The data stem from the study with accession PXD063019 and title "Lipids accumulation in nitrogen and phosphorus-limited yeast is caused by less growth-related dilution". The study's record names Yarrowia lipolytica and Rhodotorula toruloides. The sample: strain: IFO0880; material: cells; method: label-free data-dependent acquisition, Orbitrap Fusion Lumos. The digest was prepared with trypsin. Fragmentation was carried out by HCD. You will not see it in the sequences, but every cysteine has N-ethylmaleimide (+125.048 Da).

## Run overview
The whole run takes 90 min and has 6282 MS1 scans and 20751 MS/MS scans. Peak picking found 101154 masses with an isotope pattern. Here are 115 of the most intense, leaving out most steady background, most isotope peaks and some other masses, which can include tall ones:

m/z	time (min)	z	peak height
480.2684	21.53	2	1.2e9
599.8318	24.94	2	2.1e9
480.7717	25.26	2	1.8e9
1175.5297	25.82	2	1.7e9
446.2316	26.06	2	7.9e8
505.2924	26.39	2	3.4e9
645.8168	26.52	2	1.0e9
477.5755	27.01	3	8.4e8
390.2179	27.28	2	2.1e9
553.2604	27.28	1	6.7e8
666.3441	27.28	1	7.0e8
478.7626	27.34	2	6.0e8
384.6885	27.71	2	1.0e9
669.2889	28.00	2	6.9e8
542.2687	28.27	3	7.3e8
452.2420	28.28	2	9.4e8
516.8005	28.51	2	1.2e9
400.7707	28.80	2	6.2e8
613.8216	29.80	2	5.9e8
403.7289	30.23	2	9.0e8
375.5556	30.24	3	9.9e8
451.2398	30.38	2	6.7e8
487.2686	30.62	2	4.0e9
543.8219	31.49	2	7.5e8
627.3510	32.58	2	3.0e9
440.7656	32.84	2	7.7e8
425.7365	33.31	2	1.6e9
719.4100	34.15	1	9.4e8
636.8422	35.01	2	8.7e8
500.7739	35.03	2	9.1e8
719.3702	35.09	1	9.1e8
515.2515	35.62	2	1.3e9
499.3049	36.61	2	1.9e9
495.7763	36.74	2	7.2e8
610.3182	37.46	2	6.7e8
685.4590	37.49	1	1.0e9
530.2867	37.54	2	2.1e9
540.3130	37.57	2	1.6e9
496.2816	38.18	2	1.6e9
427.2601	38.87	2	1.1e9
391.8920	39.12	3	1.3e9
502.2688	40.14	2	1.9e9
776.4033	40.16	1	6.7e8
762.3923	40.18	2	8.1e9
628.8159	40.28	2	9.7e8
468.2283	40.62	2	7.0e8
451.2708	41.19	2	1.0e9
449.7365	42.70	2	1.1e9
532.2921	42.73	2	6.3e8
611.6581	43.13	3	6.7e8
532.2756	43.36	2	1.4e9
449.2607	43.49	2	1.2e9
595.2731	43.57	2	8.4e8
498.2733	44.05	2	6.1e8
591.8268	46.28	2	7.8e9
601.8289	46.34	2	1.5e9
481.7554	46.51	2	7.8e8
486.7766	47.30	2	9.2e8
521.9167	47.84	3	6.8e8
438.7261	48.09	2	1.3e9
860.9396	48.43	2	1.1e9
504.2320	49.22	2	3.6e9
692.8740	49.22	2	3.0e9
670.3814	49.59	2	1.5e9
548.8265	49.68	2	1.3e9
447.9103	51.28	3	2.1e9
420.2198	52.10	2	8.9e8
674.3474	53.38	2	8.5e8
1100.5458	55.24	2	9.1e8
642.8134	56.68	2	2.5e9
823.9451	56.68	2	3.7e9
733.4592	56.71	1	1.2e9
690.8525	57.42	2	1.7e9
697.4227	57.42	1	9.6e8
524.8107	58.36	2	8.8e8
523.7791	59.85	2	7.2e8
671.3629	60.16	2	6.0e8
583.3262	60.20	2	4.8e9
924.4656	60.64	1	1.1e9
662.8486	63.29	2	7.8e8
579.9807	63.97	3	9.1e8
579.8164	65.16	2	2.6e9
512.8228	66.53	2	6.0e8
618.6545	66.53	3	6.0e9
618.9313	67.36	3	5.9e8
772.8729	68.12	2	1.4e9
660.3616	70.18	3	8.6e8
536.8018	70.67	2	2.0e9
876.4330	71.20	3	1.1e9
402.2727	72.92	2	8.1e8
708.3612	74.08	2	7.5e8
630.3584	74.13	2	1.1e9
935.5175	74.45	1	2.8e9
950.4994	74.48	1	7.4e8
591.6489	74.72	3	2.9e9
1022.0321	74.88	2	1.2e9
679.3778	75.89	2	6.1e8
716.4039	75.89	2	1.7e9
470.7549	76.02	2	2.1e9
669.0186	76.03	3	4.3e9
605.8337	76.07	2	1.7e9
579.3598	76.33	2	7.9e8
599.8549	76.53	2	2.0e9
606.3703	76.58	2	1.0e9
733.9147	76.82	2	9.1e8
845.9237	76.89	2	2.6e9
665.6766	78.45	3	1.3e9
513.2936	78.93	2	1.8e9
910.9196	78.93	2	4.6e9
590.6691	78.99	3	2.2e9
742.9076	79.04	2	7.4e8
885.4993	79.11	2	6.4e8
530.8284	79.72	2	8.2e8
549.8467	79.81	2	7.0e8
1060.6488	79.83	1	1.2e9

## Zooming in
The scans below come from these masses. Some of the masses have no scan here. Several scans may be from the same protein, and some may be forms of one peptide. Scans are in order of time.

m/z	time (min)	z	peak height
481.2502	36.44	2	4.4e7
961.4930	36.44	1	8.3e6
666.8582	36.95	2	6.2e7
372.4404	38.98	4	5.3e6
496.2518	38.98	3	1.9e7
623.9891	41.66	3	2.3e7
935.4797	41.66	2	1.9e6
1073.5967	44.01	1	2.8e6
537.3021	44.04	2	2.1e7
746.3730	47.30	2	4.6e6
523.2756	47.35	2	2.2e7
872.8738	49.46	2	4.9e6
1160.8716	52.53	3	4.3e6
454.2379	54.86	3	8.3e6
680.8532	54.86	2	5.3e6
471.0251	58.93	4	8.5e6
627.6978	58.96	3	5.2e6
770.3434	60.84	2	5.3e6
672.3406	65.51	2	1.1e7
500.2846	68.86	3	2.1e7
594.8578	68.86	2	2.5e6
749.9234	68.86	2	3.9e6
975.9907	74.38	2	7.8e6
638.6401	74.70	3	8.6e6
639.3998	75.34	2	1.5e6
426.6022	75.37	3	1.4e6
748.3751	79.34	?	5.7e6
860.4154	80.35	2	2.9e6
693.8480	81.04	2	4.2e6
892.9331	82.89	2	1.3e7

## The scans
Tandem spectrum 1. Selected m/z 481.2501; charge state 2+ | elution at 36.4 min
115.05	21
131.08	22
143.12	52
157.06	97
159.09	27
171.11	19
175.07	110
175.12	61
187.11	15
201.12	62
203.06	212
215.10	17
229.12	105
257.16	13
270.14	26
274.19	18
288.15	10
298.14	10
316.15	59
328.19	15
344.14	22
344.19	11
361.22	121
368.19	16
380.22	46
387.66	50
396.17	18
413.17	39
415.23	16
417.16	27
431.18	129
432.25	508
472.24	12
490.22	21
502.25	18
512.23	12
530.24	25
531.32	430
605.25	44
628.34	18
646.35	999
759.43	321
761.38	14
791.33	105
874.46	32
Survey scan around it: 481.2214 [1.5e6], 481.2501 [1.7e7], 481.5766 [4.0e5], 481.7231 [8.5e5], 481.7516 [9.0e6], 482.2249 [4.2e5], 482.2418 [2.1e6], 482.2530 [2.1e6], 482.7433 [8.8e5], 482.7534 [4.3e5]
Rank 1: SDIDVASVR
Assignment confidence: 99%
Peak assignments: int. VA-CO at 143.12, int. VA at 171.11, a2 at 175.07, y1 at 175.12, int. SV at 187.11, int. DI-CO at 201.12, b2 at 203.06, int. DV at 215.10, int. DI at 229.12, y2-NH3 at 257.16, y2 at 274.19, a3 at 288.15, b3-H2O at 298.14, b3 at 316.15, int. IDV at 328.19, int. DID at 344.14, y3-NH3 at 344.19, y3 at 361.22, y7++ at 380.22, b4-H2O at 413.17, y4-NH3 at 415.23, b4 at 431.18, y4 at 432.25, precursor-H2O++ at 472.24, a5 at 502.25, b5-H2O at 512.23, b5 at 530.24, y5 at 531.32, y6-H2O at 628.34, y6 at 646.35, y7 at 759.43, y8 at 874.46

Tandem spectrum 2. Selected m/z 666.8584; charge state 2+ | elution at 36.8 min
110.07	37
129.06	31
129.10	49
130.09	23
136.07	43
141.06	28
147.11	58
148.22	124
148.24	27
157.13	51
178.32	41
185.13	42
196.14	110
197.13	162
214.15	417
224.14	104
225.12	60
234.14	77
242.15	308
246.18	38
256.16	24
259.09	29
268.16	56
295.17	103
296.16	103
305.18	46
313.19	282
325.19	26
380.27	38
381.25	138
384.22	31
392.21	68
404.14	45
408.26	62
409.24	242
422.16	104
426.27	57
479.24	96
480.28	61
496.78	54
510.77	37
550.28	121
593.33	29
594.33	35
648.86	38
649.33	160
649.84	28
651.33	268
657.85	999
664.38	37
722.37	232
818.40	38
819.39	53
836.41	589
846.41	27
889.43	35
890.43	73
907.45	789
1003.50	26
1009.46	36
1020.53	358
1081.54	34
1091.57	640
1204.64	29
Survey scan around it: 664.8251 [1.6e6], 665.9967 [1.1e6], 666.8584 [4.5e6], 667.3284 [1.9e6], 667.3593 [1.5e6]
Rank 1: QLALANATASSASK
Assignment confidence: 99%
Peak assignments: y1-H2O at 129.10, y1-NH3 at 130.09, y1 at 147.11, int. LA-CO at 157.13, int. LA at 185.13, a2 at 214.15, b2-H2O at 224.14, b2-NH3 at 225.12, y2 at 234.14, b2 at 242.15, int. ALA at 256.16, b3-H2O at 295.17, b3-NH3 at 296.16, y3 at 305.18, b3 at 313.19, y4 at 392.21, b4-H2O at 408.26, b4-NH3 at 409.24, b4 at 426.27, y5 at 479.24, b5-NH3 at 480.28, y11++ at 510.77, y6 at 550.28, b6-H2O at 593.33, b6-NH3 at 594.33, y7 at 651.33, precursor-H2O++ at 657.85, b7-H2O at 664.38, y8 at 722.37, y9-H2O at 818.40, y9-NH3 at 819.39, y9 at 836.41, y10-H2O at 889.43, y10-NH3 at 890.43, y10 at 907.45, y11-NH3 at 1003.50, y11 at 1020.53, y12 at 1091.57, y13 at 1204.64

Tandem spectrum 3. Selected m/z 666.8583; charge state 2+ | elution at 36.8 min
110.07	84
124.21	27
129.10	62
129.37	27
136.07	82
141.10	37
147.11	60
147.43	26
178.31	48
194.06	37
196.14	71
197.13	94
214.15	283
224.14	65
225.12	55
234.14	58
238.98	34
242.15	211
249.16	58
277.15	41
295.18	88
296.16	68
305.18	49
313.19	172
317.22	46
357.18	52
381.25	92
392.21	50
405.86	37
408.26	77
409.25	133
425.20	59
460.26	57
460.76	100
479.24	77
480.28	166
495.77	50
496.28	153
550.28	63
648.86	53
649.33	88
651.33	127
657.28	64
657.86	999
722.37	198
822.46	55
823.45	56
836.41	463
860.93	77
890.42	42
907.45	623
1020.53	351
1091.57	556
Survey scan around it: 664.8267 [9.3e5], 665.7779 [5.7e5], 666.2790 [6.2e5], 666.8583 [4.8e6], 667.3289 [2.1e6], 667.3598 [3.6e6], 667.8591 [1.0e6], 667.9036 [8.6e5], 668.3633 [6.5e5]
Same precursor as scan 2 and at about the same time. Recurring here: scan 2's y5, y6, y7, y8, y9, y10, y11 and y12.
Rank 1: QLALANATASSASK
Assignment confidence: 99%
Peak assignments: y1-H2O at 129.10, y1 at 147.11, a2 at 214.15, b2-H2O at 224.14, b2-NH3 at 225.12, y2 at 234.14, b2 at 242.15, b3-H2O at 295.18, b3-NH3 at 296.16, y3 at 305.18, b3 at 313.19, y4 at 392.21, b4-H2O at 408.26, b4-NH3 at 409.25, y5 at 479.24, b5-NH3 at 480.28, y6 at 550.28, y7 at 651.33, precursor-H2O++ at 657.86, y8 at 722.37, y9 at 836.41, y10-NH3 at 890.42, y10 at 907.45, y11 at 1020.53, y12 at 1091.57

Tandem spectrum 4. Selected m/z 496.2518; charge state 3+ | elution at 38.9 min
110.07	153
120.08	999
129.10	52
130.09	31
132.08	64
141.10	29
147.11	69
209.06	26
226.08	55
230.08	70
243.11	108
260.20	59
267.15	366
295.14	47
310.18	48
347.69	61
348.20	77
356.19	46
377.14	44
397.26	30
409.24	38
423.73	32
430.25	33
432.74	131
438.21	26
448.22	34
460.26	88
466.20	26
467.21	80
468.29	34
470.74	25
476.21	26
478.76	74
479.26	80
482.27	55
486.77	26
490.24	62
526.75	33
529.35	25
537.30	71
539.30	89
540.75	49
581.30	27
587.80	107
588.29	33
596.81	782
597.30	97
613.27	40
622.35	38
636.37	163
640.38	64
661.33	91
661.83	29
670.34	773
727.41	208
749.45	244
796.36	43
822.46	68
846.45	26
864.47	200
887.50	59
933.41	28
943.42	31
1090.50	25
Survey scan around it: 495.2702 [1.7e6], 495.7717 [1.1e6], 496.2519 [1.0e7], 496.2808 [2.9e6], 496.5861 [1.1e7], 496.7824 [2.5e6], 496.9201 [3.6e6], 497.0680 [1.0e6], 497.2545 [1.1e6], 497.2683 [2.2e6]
Rank 1: FFDNVHSTAAHLK
Assignment confidence: 99%
Peak assignments: immonium H at 110.07, immonium F at 120.08, y1-H2O at 129.10, y1-NH3 at 130.09, y1 at 147.11, int. DN at 230.08, y2 at 260.20, a2 at 267.15, b2 at 295.14, int. FDN at 377.14, y3 at 397.26, y8-H2O++ at 423.73, y8++ at 432.74, b8-NH3++ at 466.20, y4 at 468.29, int. FDNV at 476.21, y9++ at 482.27, y10++ at 539.30, y11-H2O++ at 587.80, y11-NH3++ at 588.29, y11++ at 596.81, y6 at 640.38, y12-H2O++ at 661.33, y12++ at 670.34, y7 at 727.41, y8-H2O at 846.45, y8 at 864.47, b10 at 1090.50
Likely interfering peptide: NQLVQVYK/2 at m/z 496.28, with b2 at 243.11, y2 at 310.18, b3 at 356.19, y3 at 409.24, y4 at 537.30, y5 at 636.37, y6 at 749.45

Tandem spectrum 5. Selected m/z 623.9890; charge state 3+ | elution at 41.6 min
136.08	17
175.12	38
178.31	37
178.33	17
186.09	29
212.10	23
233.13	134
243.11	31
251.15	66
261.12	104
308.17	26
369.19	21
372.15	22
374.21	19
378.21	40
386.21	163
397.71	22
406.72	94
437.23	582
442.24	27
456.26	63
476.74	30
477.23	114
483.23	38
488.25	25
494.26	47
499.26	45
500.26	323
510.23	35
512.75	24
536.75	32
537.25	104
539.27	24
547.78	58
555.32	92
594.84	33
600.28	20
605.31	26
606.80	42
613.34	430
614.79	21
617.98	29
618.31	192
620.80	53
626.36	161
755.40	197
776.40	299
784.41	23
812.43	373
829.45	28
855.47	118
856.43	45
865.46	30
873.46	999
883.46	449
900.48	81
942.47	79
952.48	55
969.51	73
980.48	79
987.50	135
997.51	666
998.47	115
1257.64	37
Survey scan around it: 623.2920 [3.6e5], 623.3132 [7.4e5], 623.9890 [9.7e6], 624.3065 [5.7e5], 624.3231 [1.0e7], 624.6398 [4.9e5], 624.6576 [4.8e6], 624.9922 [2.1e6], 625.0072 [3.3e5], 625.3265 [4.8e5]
Rank 1: ARVEVAEGANPYINPNR
Assignment confidence: 99%
Peak assignments: immonium Y at 136.08, y1 at 175.12, int. AN at 186.09, int. NP at 212.10, int. PY-CO at 233.13, int. GAN at 243.11, int. PY at 261.12, y3-NH3 at 369.19, int. EGAN at 372.15, int. PYI at 374.21, b7++ at 378.21, y3 at 386.21, b8-H2O++ at 397.71, b8++ at 406.72, y7++ at 437.23, b9++ at 442.24, b4 at 456.26, y4-NH3 at 483.23, int. NPYI at 488.25, y8++ at 494.26, b10++ at 499.26, y4 at 500.26, b11-NH3++ at 539.27, b11++ at 547.78, b5 at 555.32, y5 at 613.34, precursor-H2O+++ at 617.98, precursor-NH3+++ at 618.31, b12-NH3++ at 620.80, b6 at 626.36, b7 at 755.40, y6 at 776.40, b8 at 812.43, a9 at 855.47, y7-NH3 at 856.43, y7 at 873.46, b9 at 883.46, a10 at 969.51, b10-NH3 at 980.48, y8 at 987.50, b10 at 997.51

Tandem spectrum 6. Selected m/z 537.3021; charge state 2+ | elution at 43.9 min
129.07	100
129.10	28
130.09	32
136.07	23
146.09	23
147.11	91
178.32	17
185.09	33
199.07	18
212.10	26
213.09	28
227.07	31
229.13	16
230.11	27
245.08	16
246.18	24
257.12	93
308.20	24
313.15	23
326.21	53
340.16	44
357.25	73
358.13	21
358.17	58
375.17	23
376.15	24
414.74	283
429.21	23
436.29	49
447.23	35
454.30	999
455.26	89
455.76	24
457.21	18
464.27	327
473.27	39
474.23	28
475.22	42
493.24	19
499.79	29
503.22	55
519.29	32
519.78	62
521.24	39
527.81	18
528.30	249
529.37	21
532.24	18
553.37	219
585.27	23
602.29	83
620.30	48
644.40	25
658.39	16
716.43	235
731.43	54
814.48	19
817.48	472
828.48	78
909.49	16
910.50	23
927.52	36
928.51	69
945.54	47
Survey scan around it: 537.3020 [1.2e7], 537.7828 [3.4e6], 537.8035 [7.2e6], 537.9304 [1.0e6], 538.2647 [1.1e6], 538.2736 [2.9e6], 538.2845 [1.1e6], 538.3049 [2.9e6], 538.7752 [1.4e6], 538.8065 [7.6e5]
Rank 1: GAQTYVPPLK
Assignment confidence: 99%
Peak assignments: b2 at 129.07, y1-H2O at 129.10, y1-NH3 at 130.09, immonium Y at 136.07, y1 at 147.11, int. QT-H2O at 212.10, a3 at 229.13, int. QT at 230.11, b3 at 257.12, int. PPL at 308.20, b4-H2O at 340.16, y3 at 357.25, b4 at 358.17, y4-H2O at 436.29, y4 at 454.30, y8-H2O++ at 464.27, y8++ at 473.27, a5 at 493.24, y9-H2O++ at 499.79, b5-H2O at 503.22, b5 at 521.24, precursor-H2O++ at 528.30, y5 at 553.37, b6-H2O at 602.29, b6 at 620.30, y6 at 716.43, y7 at 817.48, b9-H2O at 909.49, y8-NH3 at 928.51, y8 at 945.54

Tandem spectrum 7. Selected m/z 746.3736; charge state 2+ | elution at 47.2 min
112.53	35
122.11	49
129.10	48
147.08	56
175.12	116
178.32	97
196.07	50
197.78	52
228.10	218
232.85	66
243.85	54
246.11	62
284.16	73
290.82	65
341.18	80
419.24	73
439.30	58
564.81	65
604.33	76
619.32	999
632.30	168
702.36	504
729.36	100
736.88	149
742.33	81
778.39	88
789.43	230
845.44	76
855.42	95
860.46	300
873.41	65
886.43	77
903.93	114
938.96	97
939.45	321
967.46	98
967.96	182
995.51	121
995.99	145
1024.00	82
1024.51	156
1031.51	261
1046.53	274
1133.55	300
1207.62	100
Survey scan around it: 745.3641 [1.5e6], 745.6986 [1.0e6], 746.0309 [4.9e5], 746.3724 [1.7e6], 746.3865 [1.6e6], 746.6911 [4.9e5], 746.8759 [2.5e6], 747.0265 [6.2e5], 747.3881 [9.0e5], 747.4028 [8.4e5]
Rank 1: ASSLSGEAGLPPYSR
Assignment confidence: 99%
Peak assignments: y1 at 175.12, b3-H2O at 228.10, b3 at 246.11, b4-H2O at 341.18, y5 at 619.32, b9-H2O at 742.33, y7 at 789.43, b10-H2O at 855.42, y8 at 860.46, y10 at 1046.53, y11 at 1133.55

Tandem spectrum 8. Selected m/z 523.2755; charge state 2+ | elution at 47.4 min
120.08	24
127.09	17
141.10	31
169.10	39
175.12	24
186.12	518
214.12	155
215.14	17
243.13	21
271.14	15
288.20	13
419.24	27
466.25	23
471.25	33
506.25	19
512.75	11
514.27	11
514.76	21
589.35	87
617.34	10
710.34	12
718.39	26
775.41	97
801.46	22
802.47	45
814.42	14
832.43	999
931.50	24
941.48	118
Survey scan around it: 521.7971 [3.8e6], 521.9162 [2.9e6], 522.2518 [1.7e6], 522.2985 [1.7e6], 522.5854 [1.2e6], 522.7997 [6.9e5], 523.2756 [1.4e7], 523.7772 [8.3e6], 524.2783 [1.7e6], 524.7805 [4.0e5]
Rank 1: NVGGEGLMLR
Assignment confidence: 99%
Peak assignments: y1 at 175.12, a2 at 186.12, b2 at 214.12, b3 at 271.14, y2 at 288.20, y3 at 419.24, y9++ at 466.25, precursor-H2O++ at 514.27, precursor-NH3++ at 514.76, y5 at 589.35, y6 at 718.39, y7 at 775.41, y8-H2O at 814.42, y8 at 832.43, y9 at 931.50

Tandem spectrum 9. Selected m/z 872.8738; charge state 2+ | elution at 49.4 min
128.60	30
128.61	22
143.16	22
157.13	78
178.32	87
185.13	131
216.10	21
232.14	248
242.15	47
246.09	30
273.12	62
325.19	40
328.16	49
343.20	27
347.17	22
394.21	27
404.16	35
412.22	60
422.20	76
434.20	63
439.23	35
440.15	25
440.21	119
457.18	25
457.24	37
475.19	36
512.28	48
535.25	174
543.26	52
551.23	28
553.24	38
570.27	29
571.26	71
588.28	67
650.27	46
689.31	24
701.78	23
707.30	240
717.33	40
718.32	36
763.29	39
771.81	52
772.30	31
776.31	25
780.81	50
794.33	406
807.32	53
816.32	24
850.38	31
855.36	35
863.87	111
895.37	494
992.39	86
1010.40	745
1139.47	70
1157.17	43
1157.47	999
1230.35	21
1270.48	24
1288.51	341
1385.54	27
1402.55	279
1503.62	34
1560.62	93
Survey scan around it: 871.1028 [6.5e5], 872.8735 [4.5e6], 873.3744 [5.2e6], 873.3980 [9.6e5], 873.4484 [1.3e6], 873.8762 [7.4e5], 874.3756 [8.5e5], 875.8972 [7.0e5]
Rank 1: LAGTNMFDTSGDTSDGR
Assignment confidence: 99%
Peak assignments: a2 at 157.13, b2 at 185.13, int. TN at 216.10, y2 at 232.14, b3 at 242.15, int. NM at 246.09, int. GTN at 273.12, b4-H2O at 325.19, b4 at 343.20, y3 at 347.17, y4 at 434.20, b5-H2O at 439.23, b5-NH3 at 440.21, b5 at 457.24, y5 at 535.25, b6-H2O at 570.27, b6-NH3 at 571.26, b6 at 588.28, y6 at 650.27, y13++ at 701.78, y7 at 707.30, b7-H2O at 717.33, b7-NH3 at 718.32, y15-H2O++ at 771.81, y15-NH3++ at 772.30, y8-H2O at 776.31, y15++ at 780.81, y8 at 794.33, y16-H2O++ at 807.32, y16++ at 816.32, b8 at 850.38, precursor-H2O++ at 863.87, y9 at 895.37, y10-H2O at 992.39, y10 at 1010.40, y11-H2O at 1139.47, y11 at 1157.47, y12-H2O at 1270.48, y12 at 1288.51, y13-NH3 at 1385.54, y13 at 1402.55, y15 at 1560.62

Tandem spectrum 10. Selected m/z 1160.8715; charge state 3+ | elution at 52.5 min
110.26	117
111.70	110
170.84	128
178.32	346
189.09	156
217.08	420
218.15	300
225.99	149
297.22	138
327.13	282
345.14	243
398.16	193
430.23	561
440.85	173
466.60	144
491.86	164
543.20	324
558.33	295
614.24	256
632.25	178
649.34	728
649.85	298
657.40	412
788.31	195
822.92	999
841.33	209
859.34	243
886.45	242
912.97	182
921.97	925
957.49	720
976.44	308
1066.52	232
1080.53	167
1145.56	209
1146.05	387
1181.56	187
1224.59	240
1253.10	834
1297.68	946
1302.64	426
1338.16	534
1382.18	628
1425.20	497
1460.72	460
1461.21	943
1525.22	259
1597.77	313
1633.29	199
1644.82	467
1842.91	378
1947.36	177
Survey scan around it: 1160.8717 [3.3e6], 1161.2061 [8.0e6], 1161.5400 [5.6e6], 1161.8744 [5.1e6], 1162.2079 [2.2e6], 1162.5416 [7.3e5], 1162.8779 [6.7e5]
Rank 1: SEAGSEASSAVGSASASMAPTPSYPGSVAGGDVKPDAK
Assignment confidence: 99%
Peak assignments: a2 at 189.09, b2 at 217.08, y2 at 218.15, b4-H2O at 327.13, b4 at 345.14, y4 at 430.23, b6-H2O at 543.20, y5 at 558.33, b7-H2O at 614.24, b7 at 632.25, y14++ at 649.34, y6 at 657.40, b9-H2O at 788.31, y17++ at 822.92, b10-H2O at 859.34, y9 at 886.45, y19-H2O++ at 912.97, y19++ at 921.97, y10 at 957.49, b11 at 976.44, y22++ at 1066.52, y24++ at 1145.56, y24++ M+1 at 1146.05, y26++ at 1224.59, y27++ at 1253.10, y14 at 1297.68, y28++ at 1302.64, y29++ at 1338.16, y31++ at 1425.20, y15 at 1460.72, y33++ at 1525.22, y17 at 1644.82, y19 at 1842.91

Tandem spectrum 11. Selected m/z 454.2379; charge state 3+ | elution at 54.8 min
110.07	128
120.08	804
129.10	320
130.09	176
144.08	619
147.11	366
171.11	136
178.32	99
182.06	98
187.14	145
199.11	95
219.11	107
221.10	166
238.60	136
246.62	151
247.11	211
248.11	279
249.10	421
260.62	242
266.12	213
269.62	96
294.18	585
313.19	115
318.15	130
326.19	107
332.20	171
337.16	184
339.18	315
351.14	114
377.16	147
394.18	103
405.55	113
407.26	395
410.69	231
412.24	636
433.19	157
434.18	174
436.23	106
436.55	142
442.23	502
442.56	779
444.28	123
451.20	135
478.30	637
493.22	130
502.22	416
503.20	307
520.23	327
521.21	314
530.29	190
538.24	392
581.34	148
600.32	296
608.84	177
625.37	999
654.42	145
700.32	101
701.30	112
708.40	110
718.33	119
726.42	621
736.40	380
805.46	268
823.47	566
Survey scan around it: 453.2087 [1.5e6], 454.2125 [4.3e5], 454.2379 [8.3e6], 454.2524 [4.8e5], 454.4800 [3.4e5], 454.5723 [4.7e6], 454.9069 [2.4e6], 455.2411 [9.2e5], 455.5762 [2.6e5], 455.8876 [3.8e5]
Rank 1: QHQGSPTFALFK
Assignment confidence: 99%
Peak assignments: immonium H at 110.07, immonium F at 120.08, y1-H2O at 129.10, y1-NH3 at 130.09, y1 at 147.11, int. PT-CO at 171.11, int. PT at 199.11, int. FA at 219.11, b2-H2O at 248.11, b2-NH3 at 249.10, b5-H2O++ at 260.62, b2 at 266.12, b5++ at 269.62, y2 at 294.18, y5++ at 313.19, b6++ at 318.15, int. FAL at 332.20, b3-NH3 at 377.16, b3 at 394.18, y3 at 407.26, y7++ at 412.24, b4-H2O at 433.19, b4-NH3 at 434.18, b4 at 451.20, y4 at 478.30, b5-H2O at 520.23, b5-NH3 at 521.21, b5 at 538.24, y5 at 625.37, y6-H2O at 708.40, b7-H2O at 718.33, y6 at 726.42, y7-H2O at 805.46, y7 at 823.47

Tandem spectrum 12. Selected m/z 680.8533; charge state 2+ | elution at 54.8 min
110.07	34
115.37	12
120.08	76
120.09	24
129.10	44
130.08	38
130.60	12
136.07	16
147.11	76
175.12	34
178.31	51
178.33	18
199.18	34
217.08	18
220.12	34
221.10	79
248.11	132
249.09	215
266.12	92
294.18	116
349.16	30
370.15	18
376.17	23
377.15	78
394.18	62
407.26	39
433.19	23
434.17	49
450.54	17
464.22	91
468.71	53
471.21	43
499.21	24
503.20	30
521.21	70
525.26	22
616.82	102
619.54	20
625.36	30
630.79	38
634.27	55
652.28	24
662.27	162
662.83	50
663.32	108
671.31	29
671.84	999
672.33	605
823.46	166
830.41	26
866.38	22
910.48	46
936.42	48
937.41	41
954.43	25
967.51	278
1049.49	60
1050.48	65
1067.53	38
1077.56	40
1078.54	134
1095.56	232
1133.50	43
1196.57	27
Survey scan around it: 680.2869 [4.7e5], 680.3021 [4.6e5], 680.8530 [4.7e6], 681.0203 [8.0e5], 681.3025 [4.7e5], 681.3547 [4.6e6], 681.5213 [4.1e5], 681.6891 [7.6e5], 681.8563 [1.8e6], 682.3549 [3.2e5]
The same neutral mass as scan 11, at another charge and at about the same time. Recurring here: scan 11's b2, b3, y1, y2, y3, y5 and y7.
Rank 1: QHQGSPTFALFK
Assignment confidence: 99%
Peak assignments: immonium H at 110.07, immonium F at 120.08, y1-H2O at 129.10, y1-NH3 at 130.08, y1 at 147.11, b2-H2O at 248.11, b2-NH3 at 249.09, b2 at 266.12, y2 at 294.18, b3-H2O at 376.17, b3-NH3 at 377.15, b3 at 394.18, y3 at 407.26, b4-H2O at 433.19, b4-NH3 at 434.17, b9-H2O++ at 468.71, b5-NH3 at 521.21, b10-H2O++ at 525.26, y11++ at 616.82, y5 at 625.36, precursor-H2O++ at 671.84, precursor-NH3++ at 672.33, y7 at 823.46, y8 at 910.48, b9-H2O at 936.42, b9-NH3 at 937.41, b9 at 954.43, y9 at 967.51, b10-H2O at 1049.49, b10-NH3 at 1050.48, y10-H2O at 1077.56, y10-NH3 at 1078.54, y10 at 1095.56, b11-H2O at 1196.57

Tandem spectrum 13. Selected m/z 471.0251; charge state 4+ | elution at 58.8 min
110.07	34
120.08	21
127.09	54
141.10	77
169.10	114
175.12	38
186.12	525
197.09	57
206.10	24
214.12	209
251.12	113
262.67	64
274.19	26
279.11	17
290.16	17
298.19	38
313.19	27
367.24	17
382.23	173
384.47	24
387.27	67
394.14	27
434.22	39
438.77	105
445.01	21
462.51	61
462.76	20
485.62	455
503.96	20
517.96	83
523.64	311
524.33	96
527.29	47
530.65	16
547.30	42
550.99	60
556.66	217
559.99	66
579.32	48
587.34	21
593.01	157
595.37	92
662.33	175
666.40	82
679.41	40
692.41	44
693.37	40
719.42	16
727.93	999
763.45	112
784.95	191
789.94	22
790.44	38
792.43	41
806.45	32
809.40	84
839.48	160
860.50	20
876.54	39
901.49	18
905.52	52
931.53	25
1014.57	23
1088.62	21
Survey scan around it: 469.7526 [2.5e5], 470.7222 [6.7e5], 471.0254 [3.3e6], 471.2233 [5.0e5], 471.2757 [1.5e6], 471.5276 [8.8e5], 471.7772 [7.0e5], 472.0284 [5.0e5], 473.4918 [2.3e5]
Rank 1: NVVNPLRPDLPAAHIVR
Assignment confidence: 99%
Peak assignments: immonium H at 110.07, int. PA-CO at 141.10, int. PA at 169.10, y1 at 175.12, a2 at 186.12, b2-NH3 at 197.09, b2 at 214.12, y4++ at 262.67, y2 at 274.19, y5++ at 298.19, b3 at 313.19, int. PLR at 367.24, y7++ at 382.23, y3 at 387.27, y8++ at 438.77, y13+++ at 485.62, y14+++ at 523.64, y4 at 524.33, y15+++ at 556.66, int. PLRPD at 579.32, y5 at 595.37, y6 at 666.40, y12++ at 679.41, int. PLRPDL at 692.41, y13-NH3++ at 719.42, y13++ at 727.93, y7 at 763.45, y14++ at 784.95, y8 at 876.54, y10 at 1088.62
Likely interfering peptide: MFDIMQR/2 at m/z 470.72, with b2 at 279.11, b3 at 394.14, y3 at 434.22, y4 at 547.30, y5 at 662.33, y6 at 809.40

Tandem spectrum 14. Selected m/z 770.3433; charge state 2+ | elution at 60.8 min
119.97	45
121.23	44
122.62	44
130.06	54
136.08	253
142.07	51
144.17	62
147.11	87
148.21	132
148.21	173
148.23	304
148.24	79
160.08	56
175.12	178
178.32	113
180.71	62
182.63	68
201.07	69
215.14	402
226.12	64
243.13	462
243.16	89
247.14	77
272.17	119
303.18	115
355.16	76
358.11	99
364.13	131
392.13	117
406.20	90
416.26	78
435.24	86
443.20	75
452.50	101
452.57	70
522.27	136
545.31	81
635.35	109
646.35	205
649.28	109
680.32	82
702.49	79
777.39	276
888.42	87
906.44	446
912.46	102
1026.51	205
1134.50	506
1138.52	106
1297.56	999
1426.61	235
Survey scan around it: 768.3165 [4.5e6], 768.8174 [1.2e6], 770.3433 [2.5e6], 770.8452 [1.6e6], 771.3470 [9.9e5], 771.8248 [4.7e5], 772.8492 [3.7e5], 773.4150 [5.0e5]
Rank 1: IEYCEMTELQR
Assignment confidence: 99%
Peak assignments: immonium Y at 136.08, y1 at 175.12, a2 at 215.14, b2 at 243.13, y2 at 303.18, int. CE at 358.11, int. YC-CO at 364.13, int. YC at 392.13, b3 at 406.20, y3 at 416.26, y4 at 545.31, y5 at 646.35, y9++ at 649.28, y6 at 777.39, y7-H2O at 888.42, y7 at 906.44, y8 at 1134.50, y9 at 1297.56, y10 at 1426.61

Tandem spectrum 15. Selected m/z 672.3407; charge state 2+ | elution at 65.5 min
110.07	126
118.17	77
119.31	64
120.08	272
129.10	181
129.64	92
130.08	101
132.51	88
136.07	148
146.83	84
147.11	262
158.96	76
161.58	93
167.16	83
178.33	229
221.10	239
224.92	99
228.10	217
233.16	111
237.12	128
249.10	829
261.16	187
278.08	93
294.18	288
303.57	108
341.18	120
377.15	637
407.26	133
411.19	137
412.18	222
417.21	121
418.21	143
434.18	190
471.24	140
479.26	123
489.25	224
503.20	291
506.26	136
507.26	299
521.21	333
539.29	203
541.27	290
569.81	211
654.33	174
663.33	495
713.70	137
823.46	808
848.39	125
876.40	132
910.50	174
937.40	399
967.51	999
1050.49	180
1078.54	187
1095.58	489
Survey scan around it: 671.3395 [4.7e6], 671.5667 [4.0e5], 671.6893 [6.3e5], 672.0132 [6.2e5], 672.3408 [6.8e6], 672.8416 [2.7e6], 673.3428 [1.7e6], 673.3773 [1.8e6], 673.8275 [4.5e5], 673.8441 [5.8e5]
Relative to scan 11, this peptide measures about 17.03 Da lighter. The peaks in common include scan 11's y1, y2, y3 and y7. Shifted by that mass: that scan's b2 to 249.10, b3 to 377.15, b4 to 434.18, b5 to 521.21.
Rank 1: [Gln->pyro-Glu]-QHQGSPTFALFK
Assignment confidence: 99%
Peak assignments: immonium H at 110.07, immonium F at 120.08, y1-H2O at 129.10, y1-NH3 at 130.08, y1 at 147.11, a2 at 221.10, b2 at 249.10, int. LF at 261.16, y2 at 294.18, b3 at 377.15, y3 at 407.26, int. PTFA at 417.21, b4 at 434.18, int. FALF at 479.26, b5-H2O at 503.20, b5 at 521.21, y10-H2O++ at 539.29, precursor-H2O++ at 663.33, y7 at 823.46, y8 at 910.50, b9 at 937.40, y9 at 967.51, b10 at 1050.49, y10-NH3 at 1078.54, y10 at 1095.58

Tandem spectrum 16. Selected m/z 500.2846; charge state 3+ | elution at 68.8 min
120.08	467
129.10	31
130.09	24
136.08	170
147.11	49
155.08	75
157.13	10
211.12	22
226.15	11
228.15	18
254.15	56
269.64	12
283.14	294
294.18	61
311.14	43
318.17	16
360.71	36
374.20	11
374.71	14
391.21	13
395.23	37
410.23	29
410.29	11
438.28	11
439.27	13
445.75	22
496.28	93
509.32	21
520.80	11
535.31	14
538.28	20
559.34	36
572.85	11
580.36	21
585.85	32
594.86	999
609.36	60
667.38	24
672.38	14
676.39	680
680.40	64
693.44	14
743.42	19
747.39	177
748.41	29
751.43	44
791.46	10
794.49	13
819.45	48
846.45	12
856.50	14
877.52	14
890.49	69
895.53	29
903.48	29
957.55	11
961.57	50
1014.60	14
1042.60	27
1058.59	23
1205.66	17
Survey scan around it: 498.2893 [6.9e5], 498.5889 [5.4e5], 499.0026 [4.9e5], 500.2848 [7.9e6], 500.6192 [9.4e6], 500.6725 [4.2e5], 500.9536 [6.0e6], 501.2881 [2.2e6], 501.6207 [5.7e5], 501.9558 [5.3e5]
Rank 1: FYARPLAALTTFK
Assignment confidence: 99%
Peak assignments: immonium F at 120.08, y1-H2O at 129.10, y1-NH3 at 130.09, immonium Y at 136.08, y1 at 147.11, int. AR at 228.15, b4++ at 269.64, a2 at 283.14, y2 at 294.18, b2 at 311.14, b5++ at 318.17, b6++ at 374.71, int. YAR at 391.21, y3 at 395.23, b7++ at 410.23, int. ARPL at 438.28, b8++ at 445.75, y4 at 496.28, b4 at 538.28, y10++ at 559.34, y11-H2O++ at 585.85, y11++ at 594.86, y5 at 609.36, y12-H2O++ at 667.38, y12++ at 676.39, y6 at 680.40, b6 at 748.41, y7 at 751.43, a7 at 791.46, b7 at 819.45, b8 at 890.49, y9 at 961.57, b11 at 1205.66

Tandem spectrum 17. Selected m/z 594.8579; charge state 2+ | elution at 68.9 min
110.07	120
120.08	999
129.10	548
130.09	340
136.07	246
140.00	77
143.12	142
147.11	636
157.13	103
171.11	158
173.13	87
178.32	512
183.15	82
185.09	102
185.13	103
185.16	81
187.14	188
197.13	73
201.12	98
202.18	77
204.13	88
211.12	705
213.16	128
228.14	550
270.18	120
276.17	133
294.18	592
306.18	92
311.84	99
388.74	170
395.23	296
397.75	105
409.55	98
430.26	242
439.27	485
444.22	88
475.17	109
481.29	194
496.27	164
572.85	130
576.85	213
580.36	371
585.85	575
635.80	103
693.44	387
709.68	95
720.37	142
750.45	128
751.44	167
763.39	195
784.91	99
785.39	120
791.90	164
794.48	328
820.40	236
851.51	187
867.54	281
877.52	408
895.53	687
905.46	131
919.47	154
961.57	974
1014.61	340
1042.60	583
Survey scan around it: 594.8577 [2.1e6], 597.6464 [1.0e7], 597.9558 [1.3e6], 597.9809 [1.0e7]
Compared with scan 16, this peptide measures about 310.13 Da lighter. The two peak together, so the shorter may have broken off the longer in the ion source. Shared peaks include scan 16's y1, y2, y3, y4, y7 and y9. Moved by the same mass: that scan's b4 to 228.14 (b2 here), b8 to 580.36 (b6 here), b11 to 895.53 (b9 here).
Rank 1: ARPLAALTTFK
Assignment confidence: 99%
Peak assignments: immonium F at 120.08, y1-H2O at 129.10, y1-NH3 at 130.09, y1 at 147.11, int. LA-CO at 157.13, int. LA at 185.13, b2-NH3 at 211.12, b2 at 228.14, y2-H2O at 276.17, y2 at 294.18, b8-H2O++ at 388.74, y3 at 395.23, b8++ at 397.75, b9-H2O++ at 439.27, y9++ at 481.29, y4 at 496.27, b6 at 580.36, precursor-H2O++ at 585.85, b7 at 693.44, y7 at 751.44, b8 at 794.48, a9 at 867.54, b9-H2O at 877.52, b9 at 895.53, y9 at 961.57, a10 at 1014.61, b10 at 1042.60

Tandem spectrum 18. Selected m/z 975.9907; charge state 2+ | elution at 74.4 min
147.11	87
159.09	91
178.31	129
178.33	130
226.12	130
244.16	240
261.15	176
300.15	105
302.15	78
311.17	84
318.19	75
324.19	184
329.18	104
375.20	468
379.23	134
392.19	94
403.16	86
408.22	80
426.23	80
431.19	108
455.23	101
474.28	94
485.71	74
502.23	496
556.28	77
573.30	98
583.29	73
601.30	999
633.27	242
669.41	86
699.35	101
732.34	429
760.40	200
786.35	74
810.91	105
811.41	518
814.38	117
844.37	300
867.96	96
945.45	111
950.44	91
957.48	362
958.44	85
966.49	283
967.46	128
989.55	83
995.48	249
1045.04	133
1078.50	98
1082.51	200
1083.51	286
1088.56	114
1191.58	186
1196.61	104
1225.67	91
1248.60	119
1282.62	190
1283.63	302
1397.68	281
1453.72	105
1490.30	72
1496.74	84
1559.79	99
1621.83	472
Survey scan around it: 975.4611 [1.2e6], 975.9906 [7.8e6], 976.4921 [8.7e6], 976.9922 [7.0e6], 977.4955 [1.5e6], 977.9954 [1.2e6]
Rank 1: [Gln->pyro-Glu]-QLVMVGDHSQLGPTIMNK
Assignment confidence: 99%
Peak assignments: y1 at 147.11, y2 at 261.15, b3 at 324.19, y3 at 392.19, b4 at 455.23, y13++ at 699.35, y7 at 760.40, y15++ at 814.38, b9 at 950.44, precursor-NH3++ at 967.46, b10 at 1078.50, y10 at 1088.56, b11 at 1191.58, b12 at 1248.60, y13 at 1397.68, y14 at 1496.74, b15 at 1559.79
Likely interfering peptide: QSLPAGLSLSPLASSDYSR/2 at m/z 975.00, with b3 at 329.18, b4 at 426.23, y9 at 995.48, y10 at 1082.51, y12 at 1282.62

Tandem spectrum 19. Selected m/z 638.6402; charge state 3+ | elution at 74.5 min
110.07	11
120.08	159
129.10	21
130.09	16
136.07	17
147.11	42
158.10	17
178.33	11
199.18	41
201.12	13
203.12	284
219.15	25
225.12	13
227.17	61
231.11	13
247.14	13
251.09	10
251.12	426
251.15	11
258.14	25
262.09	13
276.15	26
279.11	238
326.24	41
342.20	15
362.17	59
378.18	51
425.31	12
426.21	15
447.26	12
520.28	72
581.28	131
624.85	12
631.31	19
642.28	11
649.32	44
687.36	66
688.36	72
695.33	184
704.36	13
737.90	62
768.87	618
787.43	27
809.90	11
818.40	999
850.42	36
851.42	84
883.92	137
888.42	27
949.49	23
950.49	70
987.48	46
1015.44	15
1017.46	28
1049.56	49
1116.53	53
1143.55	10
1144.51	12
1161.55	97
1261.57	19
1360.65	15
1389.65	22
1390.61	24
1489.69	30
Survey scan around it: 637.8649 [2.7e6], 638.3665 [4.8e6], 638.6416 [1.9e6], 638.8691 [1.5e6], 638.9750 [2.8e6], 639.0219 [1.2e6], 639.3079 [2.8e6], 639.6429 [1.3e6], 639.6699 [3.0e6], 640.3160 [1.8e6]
Rank 1: FMVFDIPSRGDEPFEK
Assignment confidence: 99%
Peak assignments: immonium F at 120.08, y1-H2O at 129.10, y1-NH3 at 130.09, y1 at 147.11, int. VF-CO at 219.15, int. MV at 231.11, int. VF at 247.14, a2 at 251.12, y2-H2O at 258.14, y2 at 276.15, b2 at 279.11, int. VFD at 362.17, b3 at 378.18, y4 at 520.28, y10++ at 581.28, y5-H2O at 631.31, int. PSRGDE at 642.28, y5 at 649.32, y12++ at 695.33, y13++ at 768.87, y14++ at 818.40, b7 at 850.42, y15++ at 883.92, y10-H2O at 1143.55, y10 at 1161.55, y12 at 1389.65

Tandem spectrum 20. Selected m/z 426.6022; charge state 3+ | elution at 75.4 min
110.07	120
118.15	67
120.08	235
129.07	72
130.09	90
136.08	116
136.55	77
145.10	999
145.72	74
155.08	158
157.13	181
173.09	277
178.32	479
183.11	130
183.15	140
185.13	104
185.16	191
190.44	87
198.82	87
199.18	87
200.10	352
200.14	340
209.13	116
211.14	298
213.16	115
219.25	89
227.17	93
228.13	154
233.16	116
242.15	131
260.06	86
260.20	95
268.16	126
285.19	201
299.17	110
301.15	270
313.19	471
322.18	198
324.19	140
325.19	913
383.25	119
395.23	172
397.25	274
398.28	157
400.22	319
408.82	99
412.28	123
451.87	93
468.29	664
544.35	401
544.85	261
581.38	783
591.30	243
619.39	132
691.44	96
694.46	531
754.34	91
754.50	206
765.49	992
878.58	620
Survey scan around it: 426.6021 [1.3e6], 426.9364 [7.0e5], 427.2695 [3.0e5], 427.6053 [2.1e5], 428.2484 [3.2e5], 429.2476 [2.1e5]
Rank 1: TAQVIALLAHLK
Assignment confidence: 99%
Peak assignments: immonium H at 110.07, y1-NH3 at 130.09, a2 at 145.10, b2-H2O at 155.08, int. IA-CO at 157.13, b2 at 173.09, int. IA at 185.13, int. VI-CO at 185.16, int. LL-CO at 199.18, int. AQ at 200.10, int. QV-CO at 200.14, int. VI at 213.16, int. LL at 227.17, int. QV at 228.13, y2 at 260.20, int. AQV at 299.17, b3 at 301.15, int. LAH at 322.18, y7++ at 383.25, y3 at 397.25, b4 at 400.22, y4 at 468.29, y10-NH3++ at 544.85, y5 at 581.38, y6 at 694.46, y7 at 765.49, y8 at 878.58

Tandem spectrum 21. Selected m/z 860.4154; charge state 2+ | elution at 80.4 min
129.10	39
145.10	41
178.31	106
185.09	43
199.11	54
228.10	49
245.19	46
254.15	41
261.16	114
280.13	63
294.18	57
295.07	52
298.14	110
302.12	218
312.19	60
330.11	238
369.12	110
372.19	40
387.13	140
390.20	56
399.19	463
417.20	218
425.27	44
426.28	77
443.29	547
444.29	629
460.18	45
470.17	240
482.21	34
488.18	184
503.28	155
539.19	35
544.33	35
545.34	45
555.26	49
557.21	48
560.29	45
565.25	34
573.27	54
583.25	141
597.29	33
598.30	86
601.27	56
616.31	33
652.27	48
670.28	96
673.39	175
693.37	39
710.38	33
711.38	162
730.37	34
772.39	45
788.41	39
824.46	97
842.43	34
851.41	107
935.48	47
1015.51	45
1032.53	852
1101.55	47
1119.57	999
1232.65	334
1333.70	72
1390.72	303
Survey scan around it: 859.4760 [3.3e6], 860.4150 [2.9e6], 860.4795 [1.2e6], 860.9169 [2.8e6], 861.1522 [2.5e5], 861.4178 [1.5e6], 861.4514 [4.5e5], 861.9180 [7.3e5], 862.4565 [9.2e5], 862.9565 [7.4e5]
Rank 1: TCGTISPFDGILENK
Assignment confidence: 99%
Peak assignments: y1-H2O at 129.10, int. SP at 185.09, y2 at 261.16, a2 at 302.12, b2 at 330.11, b3-H2O at 369.12, y3-H2O at 372.19, b3 at 387.13, y3 at 390.20, a4 at 460.18, b4-H2O at 470.17, b4 at 488.18, y4 at 503.28, y10++ at 560.29, a5 at 573.27, b5-H2O at 583.25, b5 at 601.27, b6-H2O at 670.28, y6 at 673.39, y7 at 788.41, precursor-H2O++ at 851.41, y8 at 935.48, y9-NH3 at 1015.51, y9 at 1032.53, y10-H2O at 1101.55, y10 at 1119.57, y11 at 1232.65, y12 at 1333.70, y13 at 1390.72

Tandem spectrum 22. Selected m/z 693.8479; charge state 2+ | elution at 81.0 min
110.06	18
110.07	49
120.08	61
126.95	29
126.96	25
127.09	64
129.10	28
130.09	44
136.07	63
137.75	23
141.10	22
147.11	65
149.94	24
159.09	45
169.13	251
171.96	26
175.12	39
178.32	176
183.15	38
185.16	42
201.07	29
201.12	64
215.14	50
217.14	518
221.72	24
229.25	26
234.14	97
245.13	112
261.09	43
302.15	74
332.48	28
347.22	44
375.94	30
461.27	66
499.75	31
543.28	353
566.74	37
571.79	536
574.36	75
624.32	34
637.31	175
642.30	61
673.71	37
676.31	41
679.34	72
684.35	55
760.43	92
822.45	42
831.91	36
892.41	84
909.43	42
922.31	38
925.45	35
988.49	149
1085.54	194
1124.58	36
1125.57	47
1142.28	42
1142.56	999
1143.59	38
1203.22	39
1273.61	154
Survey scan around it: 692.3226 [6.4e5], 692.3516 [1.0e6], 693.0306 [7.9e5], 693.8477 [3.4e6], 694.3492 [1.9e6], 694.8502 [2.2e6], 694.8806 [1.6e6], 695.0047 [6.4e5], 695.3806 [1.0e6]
Rank 1: IMGPCWLNISK
Assignment confidence: 99%
Peak assignments: y1-H2O at 129.10, y1-NH3 at 130.09, y1 at 147.11, immonium W at 159.09, int. IS at 201.12, a2 at 217.14, y2 at 234.14, b2 at 245.13, b3 at 302.15, y3 at 347.22, y4 at 461.27, y8++ at 543.28, y9++ at 571.79, y5 at 574.36, y10++ at 637.31, y6 at 760.43, y7 at 988.49, y8 at 1085.54, y9 at 1142.56, y10 at 1273.61

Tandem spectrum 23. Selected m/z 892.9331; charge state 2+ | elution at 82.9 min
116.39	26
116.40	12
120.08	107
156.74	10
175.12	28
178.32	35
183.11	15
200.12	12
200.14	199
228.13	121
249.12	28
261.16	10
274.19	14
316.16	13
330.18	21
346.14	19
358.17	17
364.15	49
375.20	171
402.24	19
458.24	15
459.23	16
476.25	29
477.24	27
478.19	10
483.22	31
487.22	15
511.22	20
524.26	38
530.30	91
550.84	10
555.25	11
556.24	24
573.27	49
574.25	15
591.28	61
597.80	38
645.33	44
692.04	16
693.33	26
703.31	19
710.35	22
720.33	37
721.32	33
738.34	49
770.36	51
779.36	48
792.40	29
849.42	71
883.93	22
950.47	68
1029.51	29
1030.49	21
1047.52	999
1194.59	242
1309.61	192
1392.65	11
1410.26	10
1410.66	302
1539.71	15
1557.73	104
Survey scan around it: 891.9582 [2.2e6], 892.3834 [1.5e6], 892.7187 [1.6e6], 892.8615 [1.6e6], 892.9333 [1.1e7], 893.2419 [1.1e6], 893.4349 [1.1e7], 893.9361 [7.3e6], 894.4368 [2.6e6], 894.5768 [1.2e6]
Rank 1: NLFTDFPTGFDQQVR
Assignment confidence: 99%
Peak assignments: immonium F at 120.08, y1 at 175.12, a2 at 200.14, b2 at 228.13, int. FT at 249.12, int. LF at 261.16, y2 at 274.19, int. FTD-H2O at 346.14, b3-NH3 at 358.17, int. FTD at 364.15, b3 at 375.20, y3 at 402.24, b4-H2O at 458.24, b4-NH3 at 459.23, b4 at 476.25, y9++ at 524.26, y4 at 530.30, b5-H2O at 573.27, b5-NH3 at 574.25, b5 at 591.28, y10++ at 597.80, y5 at 645.33, a6 at 710.35, b6-H2O at 720.33, b6-NH3 at 721.32, b6 at 738.34, y13-H2O++ at 770.36, y13++ at 779.36, y6 at 792.40, y7 at 849.42, precursor-H2O++ at 883.93, y8 at 950.47, y9-H2O at 1029.51, y9-NH3 at 1030.49, y9 at 1047.52, y10 at 1194.59, y11 at 1309.61, y12-H2O at 1392.65, y12 at 1410.66, y13-H2O at 1539.71, y13 at 1557.73

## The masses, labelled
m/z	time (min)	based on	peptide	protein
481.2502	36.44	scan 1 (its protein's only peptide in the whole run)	SDIDVASVR	BY PROTMAP: gi|472586809|gb|EMS24328.1| 26S proteasome non-atpase regulatory subunit 9 [Rhodosporidium toruloides NP11] gi|647398222|emb|CDR41918.1| RHTO0S06e07800g1_1 [Rhodosporidium toruloides] (A0A0K3CCA0) (rests on one peptide)
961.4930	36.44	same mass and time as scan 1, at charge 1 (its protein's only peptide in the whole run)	SDIDVASVR	BY PROTMAP: gi|472586809|gb|EMS24328.1| 26S proteasome non-atpase regulatory subunit 9 [Rhodosporidium toruloides NP11] gi|647398222|emb|CDR41918.1| RHTO0S06e07800g1_1 [Rhodosporidium toruloides] (A0A0K3CCA0) (rests on one peptide)
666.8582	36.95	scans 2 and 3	QLALANATASSASK	DNA helicase (A0A0K3C8U2)
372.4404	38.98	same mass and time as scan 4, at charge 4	FFDNVHSTAAHLK	DNA polymerase (A0A0K3C7E2)
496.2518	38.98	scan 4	FFDNVHSTAAHLK	DNA polymerase (A0A0K3C7E2)
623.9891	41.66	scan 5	ARVEVAEGANPYINPNR	DNA polymerase (A0A0K3C7E2)
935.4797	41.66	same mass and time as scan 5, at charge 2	ARVEVAEGANPYINPNR	DNA polymerase (A0A0K3C7E2)
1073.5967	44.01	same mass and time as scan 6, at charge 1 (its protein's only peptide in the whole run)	GAQTYVPPLK	methionyl-tRNA formyltransferase (A0A0K3CPP9) (rests on one peptide)
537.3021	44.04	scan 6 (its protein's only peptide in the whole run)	GAQTYVPPLK	methionyl-tRNA formyltransferase (A0A0K3CPP9) (rests on one peptide)
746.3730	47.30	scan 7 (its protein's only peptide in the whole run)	ASSLSGEAGLPPYSR	Proteophosphoglycan ppg4 (A0A0K3C695) (rests on one peptide)
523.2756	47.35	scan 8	NVGGEGLMLR	BY PROTMAP: gi|472583956|gb|EMS21572.1| DNA ligase [Rhodosporidium toruloides NP11] (A0A0K3CFC3)
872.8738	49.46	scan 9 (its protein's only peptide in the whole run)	LAGTNMFDTSGDTSDGR	Endochitinase (A0A0K3CEB4) (rests on one peptide)
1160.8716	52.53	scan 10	SEAGSEASSAVGSASASMAPTPSYPGSVAGGDVKPDAK	DNA helicase (A0A0K3C8U2)
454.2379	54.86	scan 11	QHQGSPTFALFK	DNA polymerase (A0A0K3C7E2)
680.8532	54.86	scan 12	QHQGSPTFALFK	DNA polymerase (A0A0K3C7E2)
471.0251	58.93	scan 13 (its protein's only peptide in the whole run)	NVVNPLRPDLPAAHIVR	Regulator of chromosome condensation 1/beta-lactamase-inhibitor protein II (A0A2T0AFZ0) (rests on one peptide)
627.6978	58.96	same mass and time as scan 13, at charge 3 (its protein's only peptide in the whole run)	NVVNPLRPDLPAAHIVR	Regulator of chromosome condensation 1/beta-lactamase-inhibitor protein II (A0A2T0AFZ0) (rests on one peptide)
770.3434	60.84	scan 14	IEYCEMTELQR	DNA helicase (A0A0K3C8U2)
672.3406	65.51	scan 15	[Gln->pyro-Glu]-QHQGSPTFALFK	DNA polymerase (A0A0K3C7E2)
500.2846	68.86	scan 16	FYARPLAALTTFK	DNA polymerase (A0A0K3C7E2)
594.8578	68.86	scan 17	ARPLAALTTFK	DNA polymerase (A0A0K3C7E2)
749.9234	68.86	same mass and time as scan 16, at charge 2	FYARPLAALTTFK	DNA polymerase (A0A0K3C7E2)
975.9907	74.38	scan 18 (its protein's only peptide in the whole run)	[Gln->pyro-Glu]-QLVMVGDHSQLGPTIMNK	BY PROTMAP: gi|342320526|gb|EGU12466.1| ATP dependent helicase [Rhodotorula glutinis ATCC 204091] (A0A0K3CH32) (rests on one peptide)
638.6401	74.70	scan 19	FMVFDIPSRGDEPFEK	BY PROTMAP: gi|472583956|gb|EMS21572.1| DNA ligase [Rhodosporidium toruloides NP11] (A0A0K3CFC3)
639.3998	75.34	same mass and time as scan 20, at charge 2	TAQVIALLAHLK	DNA helicase (A0A0K3C8U2)
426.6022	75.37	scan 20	TAQVIALLAHLK	DNA helicase (A0A0K3C8U2)
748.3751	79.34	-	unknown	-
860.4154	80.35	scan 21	TCGTISPFDGILENK	DNA polymerase (A0A0K3C7E2)
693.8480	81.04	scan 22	IMGPCWLNISK	DNA polymerase (A0A0K3C7E2)
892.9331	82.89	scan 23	NLFTDFPTGFDQQVR	DNA polymerase (A0A0K3C7E2)

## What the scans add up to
- Scans 2, 3, 10, 14 and 20: 4 peptides of DNA helicase (FGENESH: predicted gene_2.97, A0A0K3C8U2). These scans cover residues 89-126, 485-498, 730-741 and 937-947 of its 1311 residues.
- Scans 4, 5, 11, 12, 15, 16, 17, 21, 22 and 23: 8 peptides of DNA polymerase (FGENESH: predicted gene_1.226, A0A0K3C7E2). These scans cover residues 116-132, 578-588, 680-706, 824-836, 1065-1077 and 1386-1400 of its 1555 residues.
- Scans 8 and 19: 2 peptides of BY PROTMAP: gi|472583956|gb|EMS21572.1| DNA ligase [Rhodosporidium toruloides NP11] (FGENESH: predicted gene_3.203, A0A0K3CFC3). These scans cover residues 336-351 and 420-429 of its 545 residues.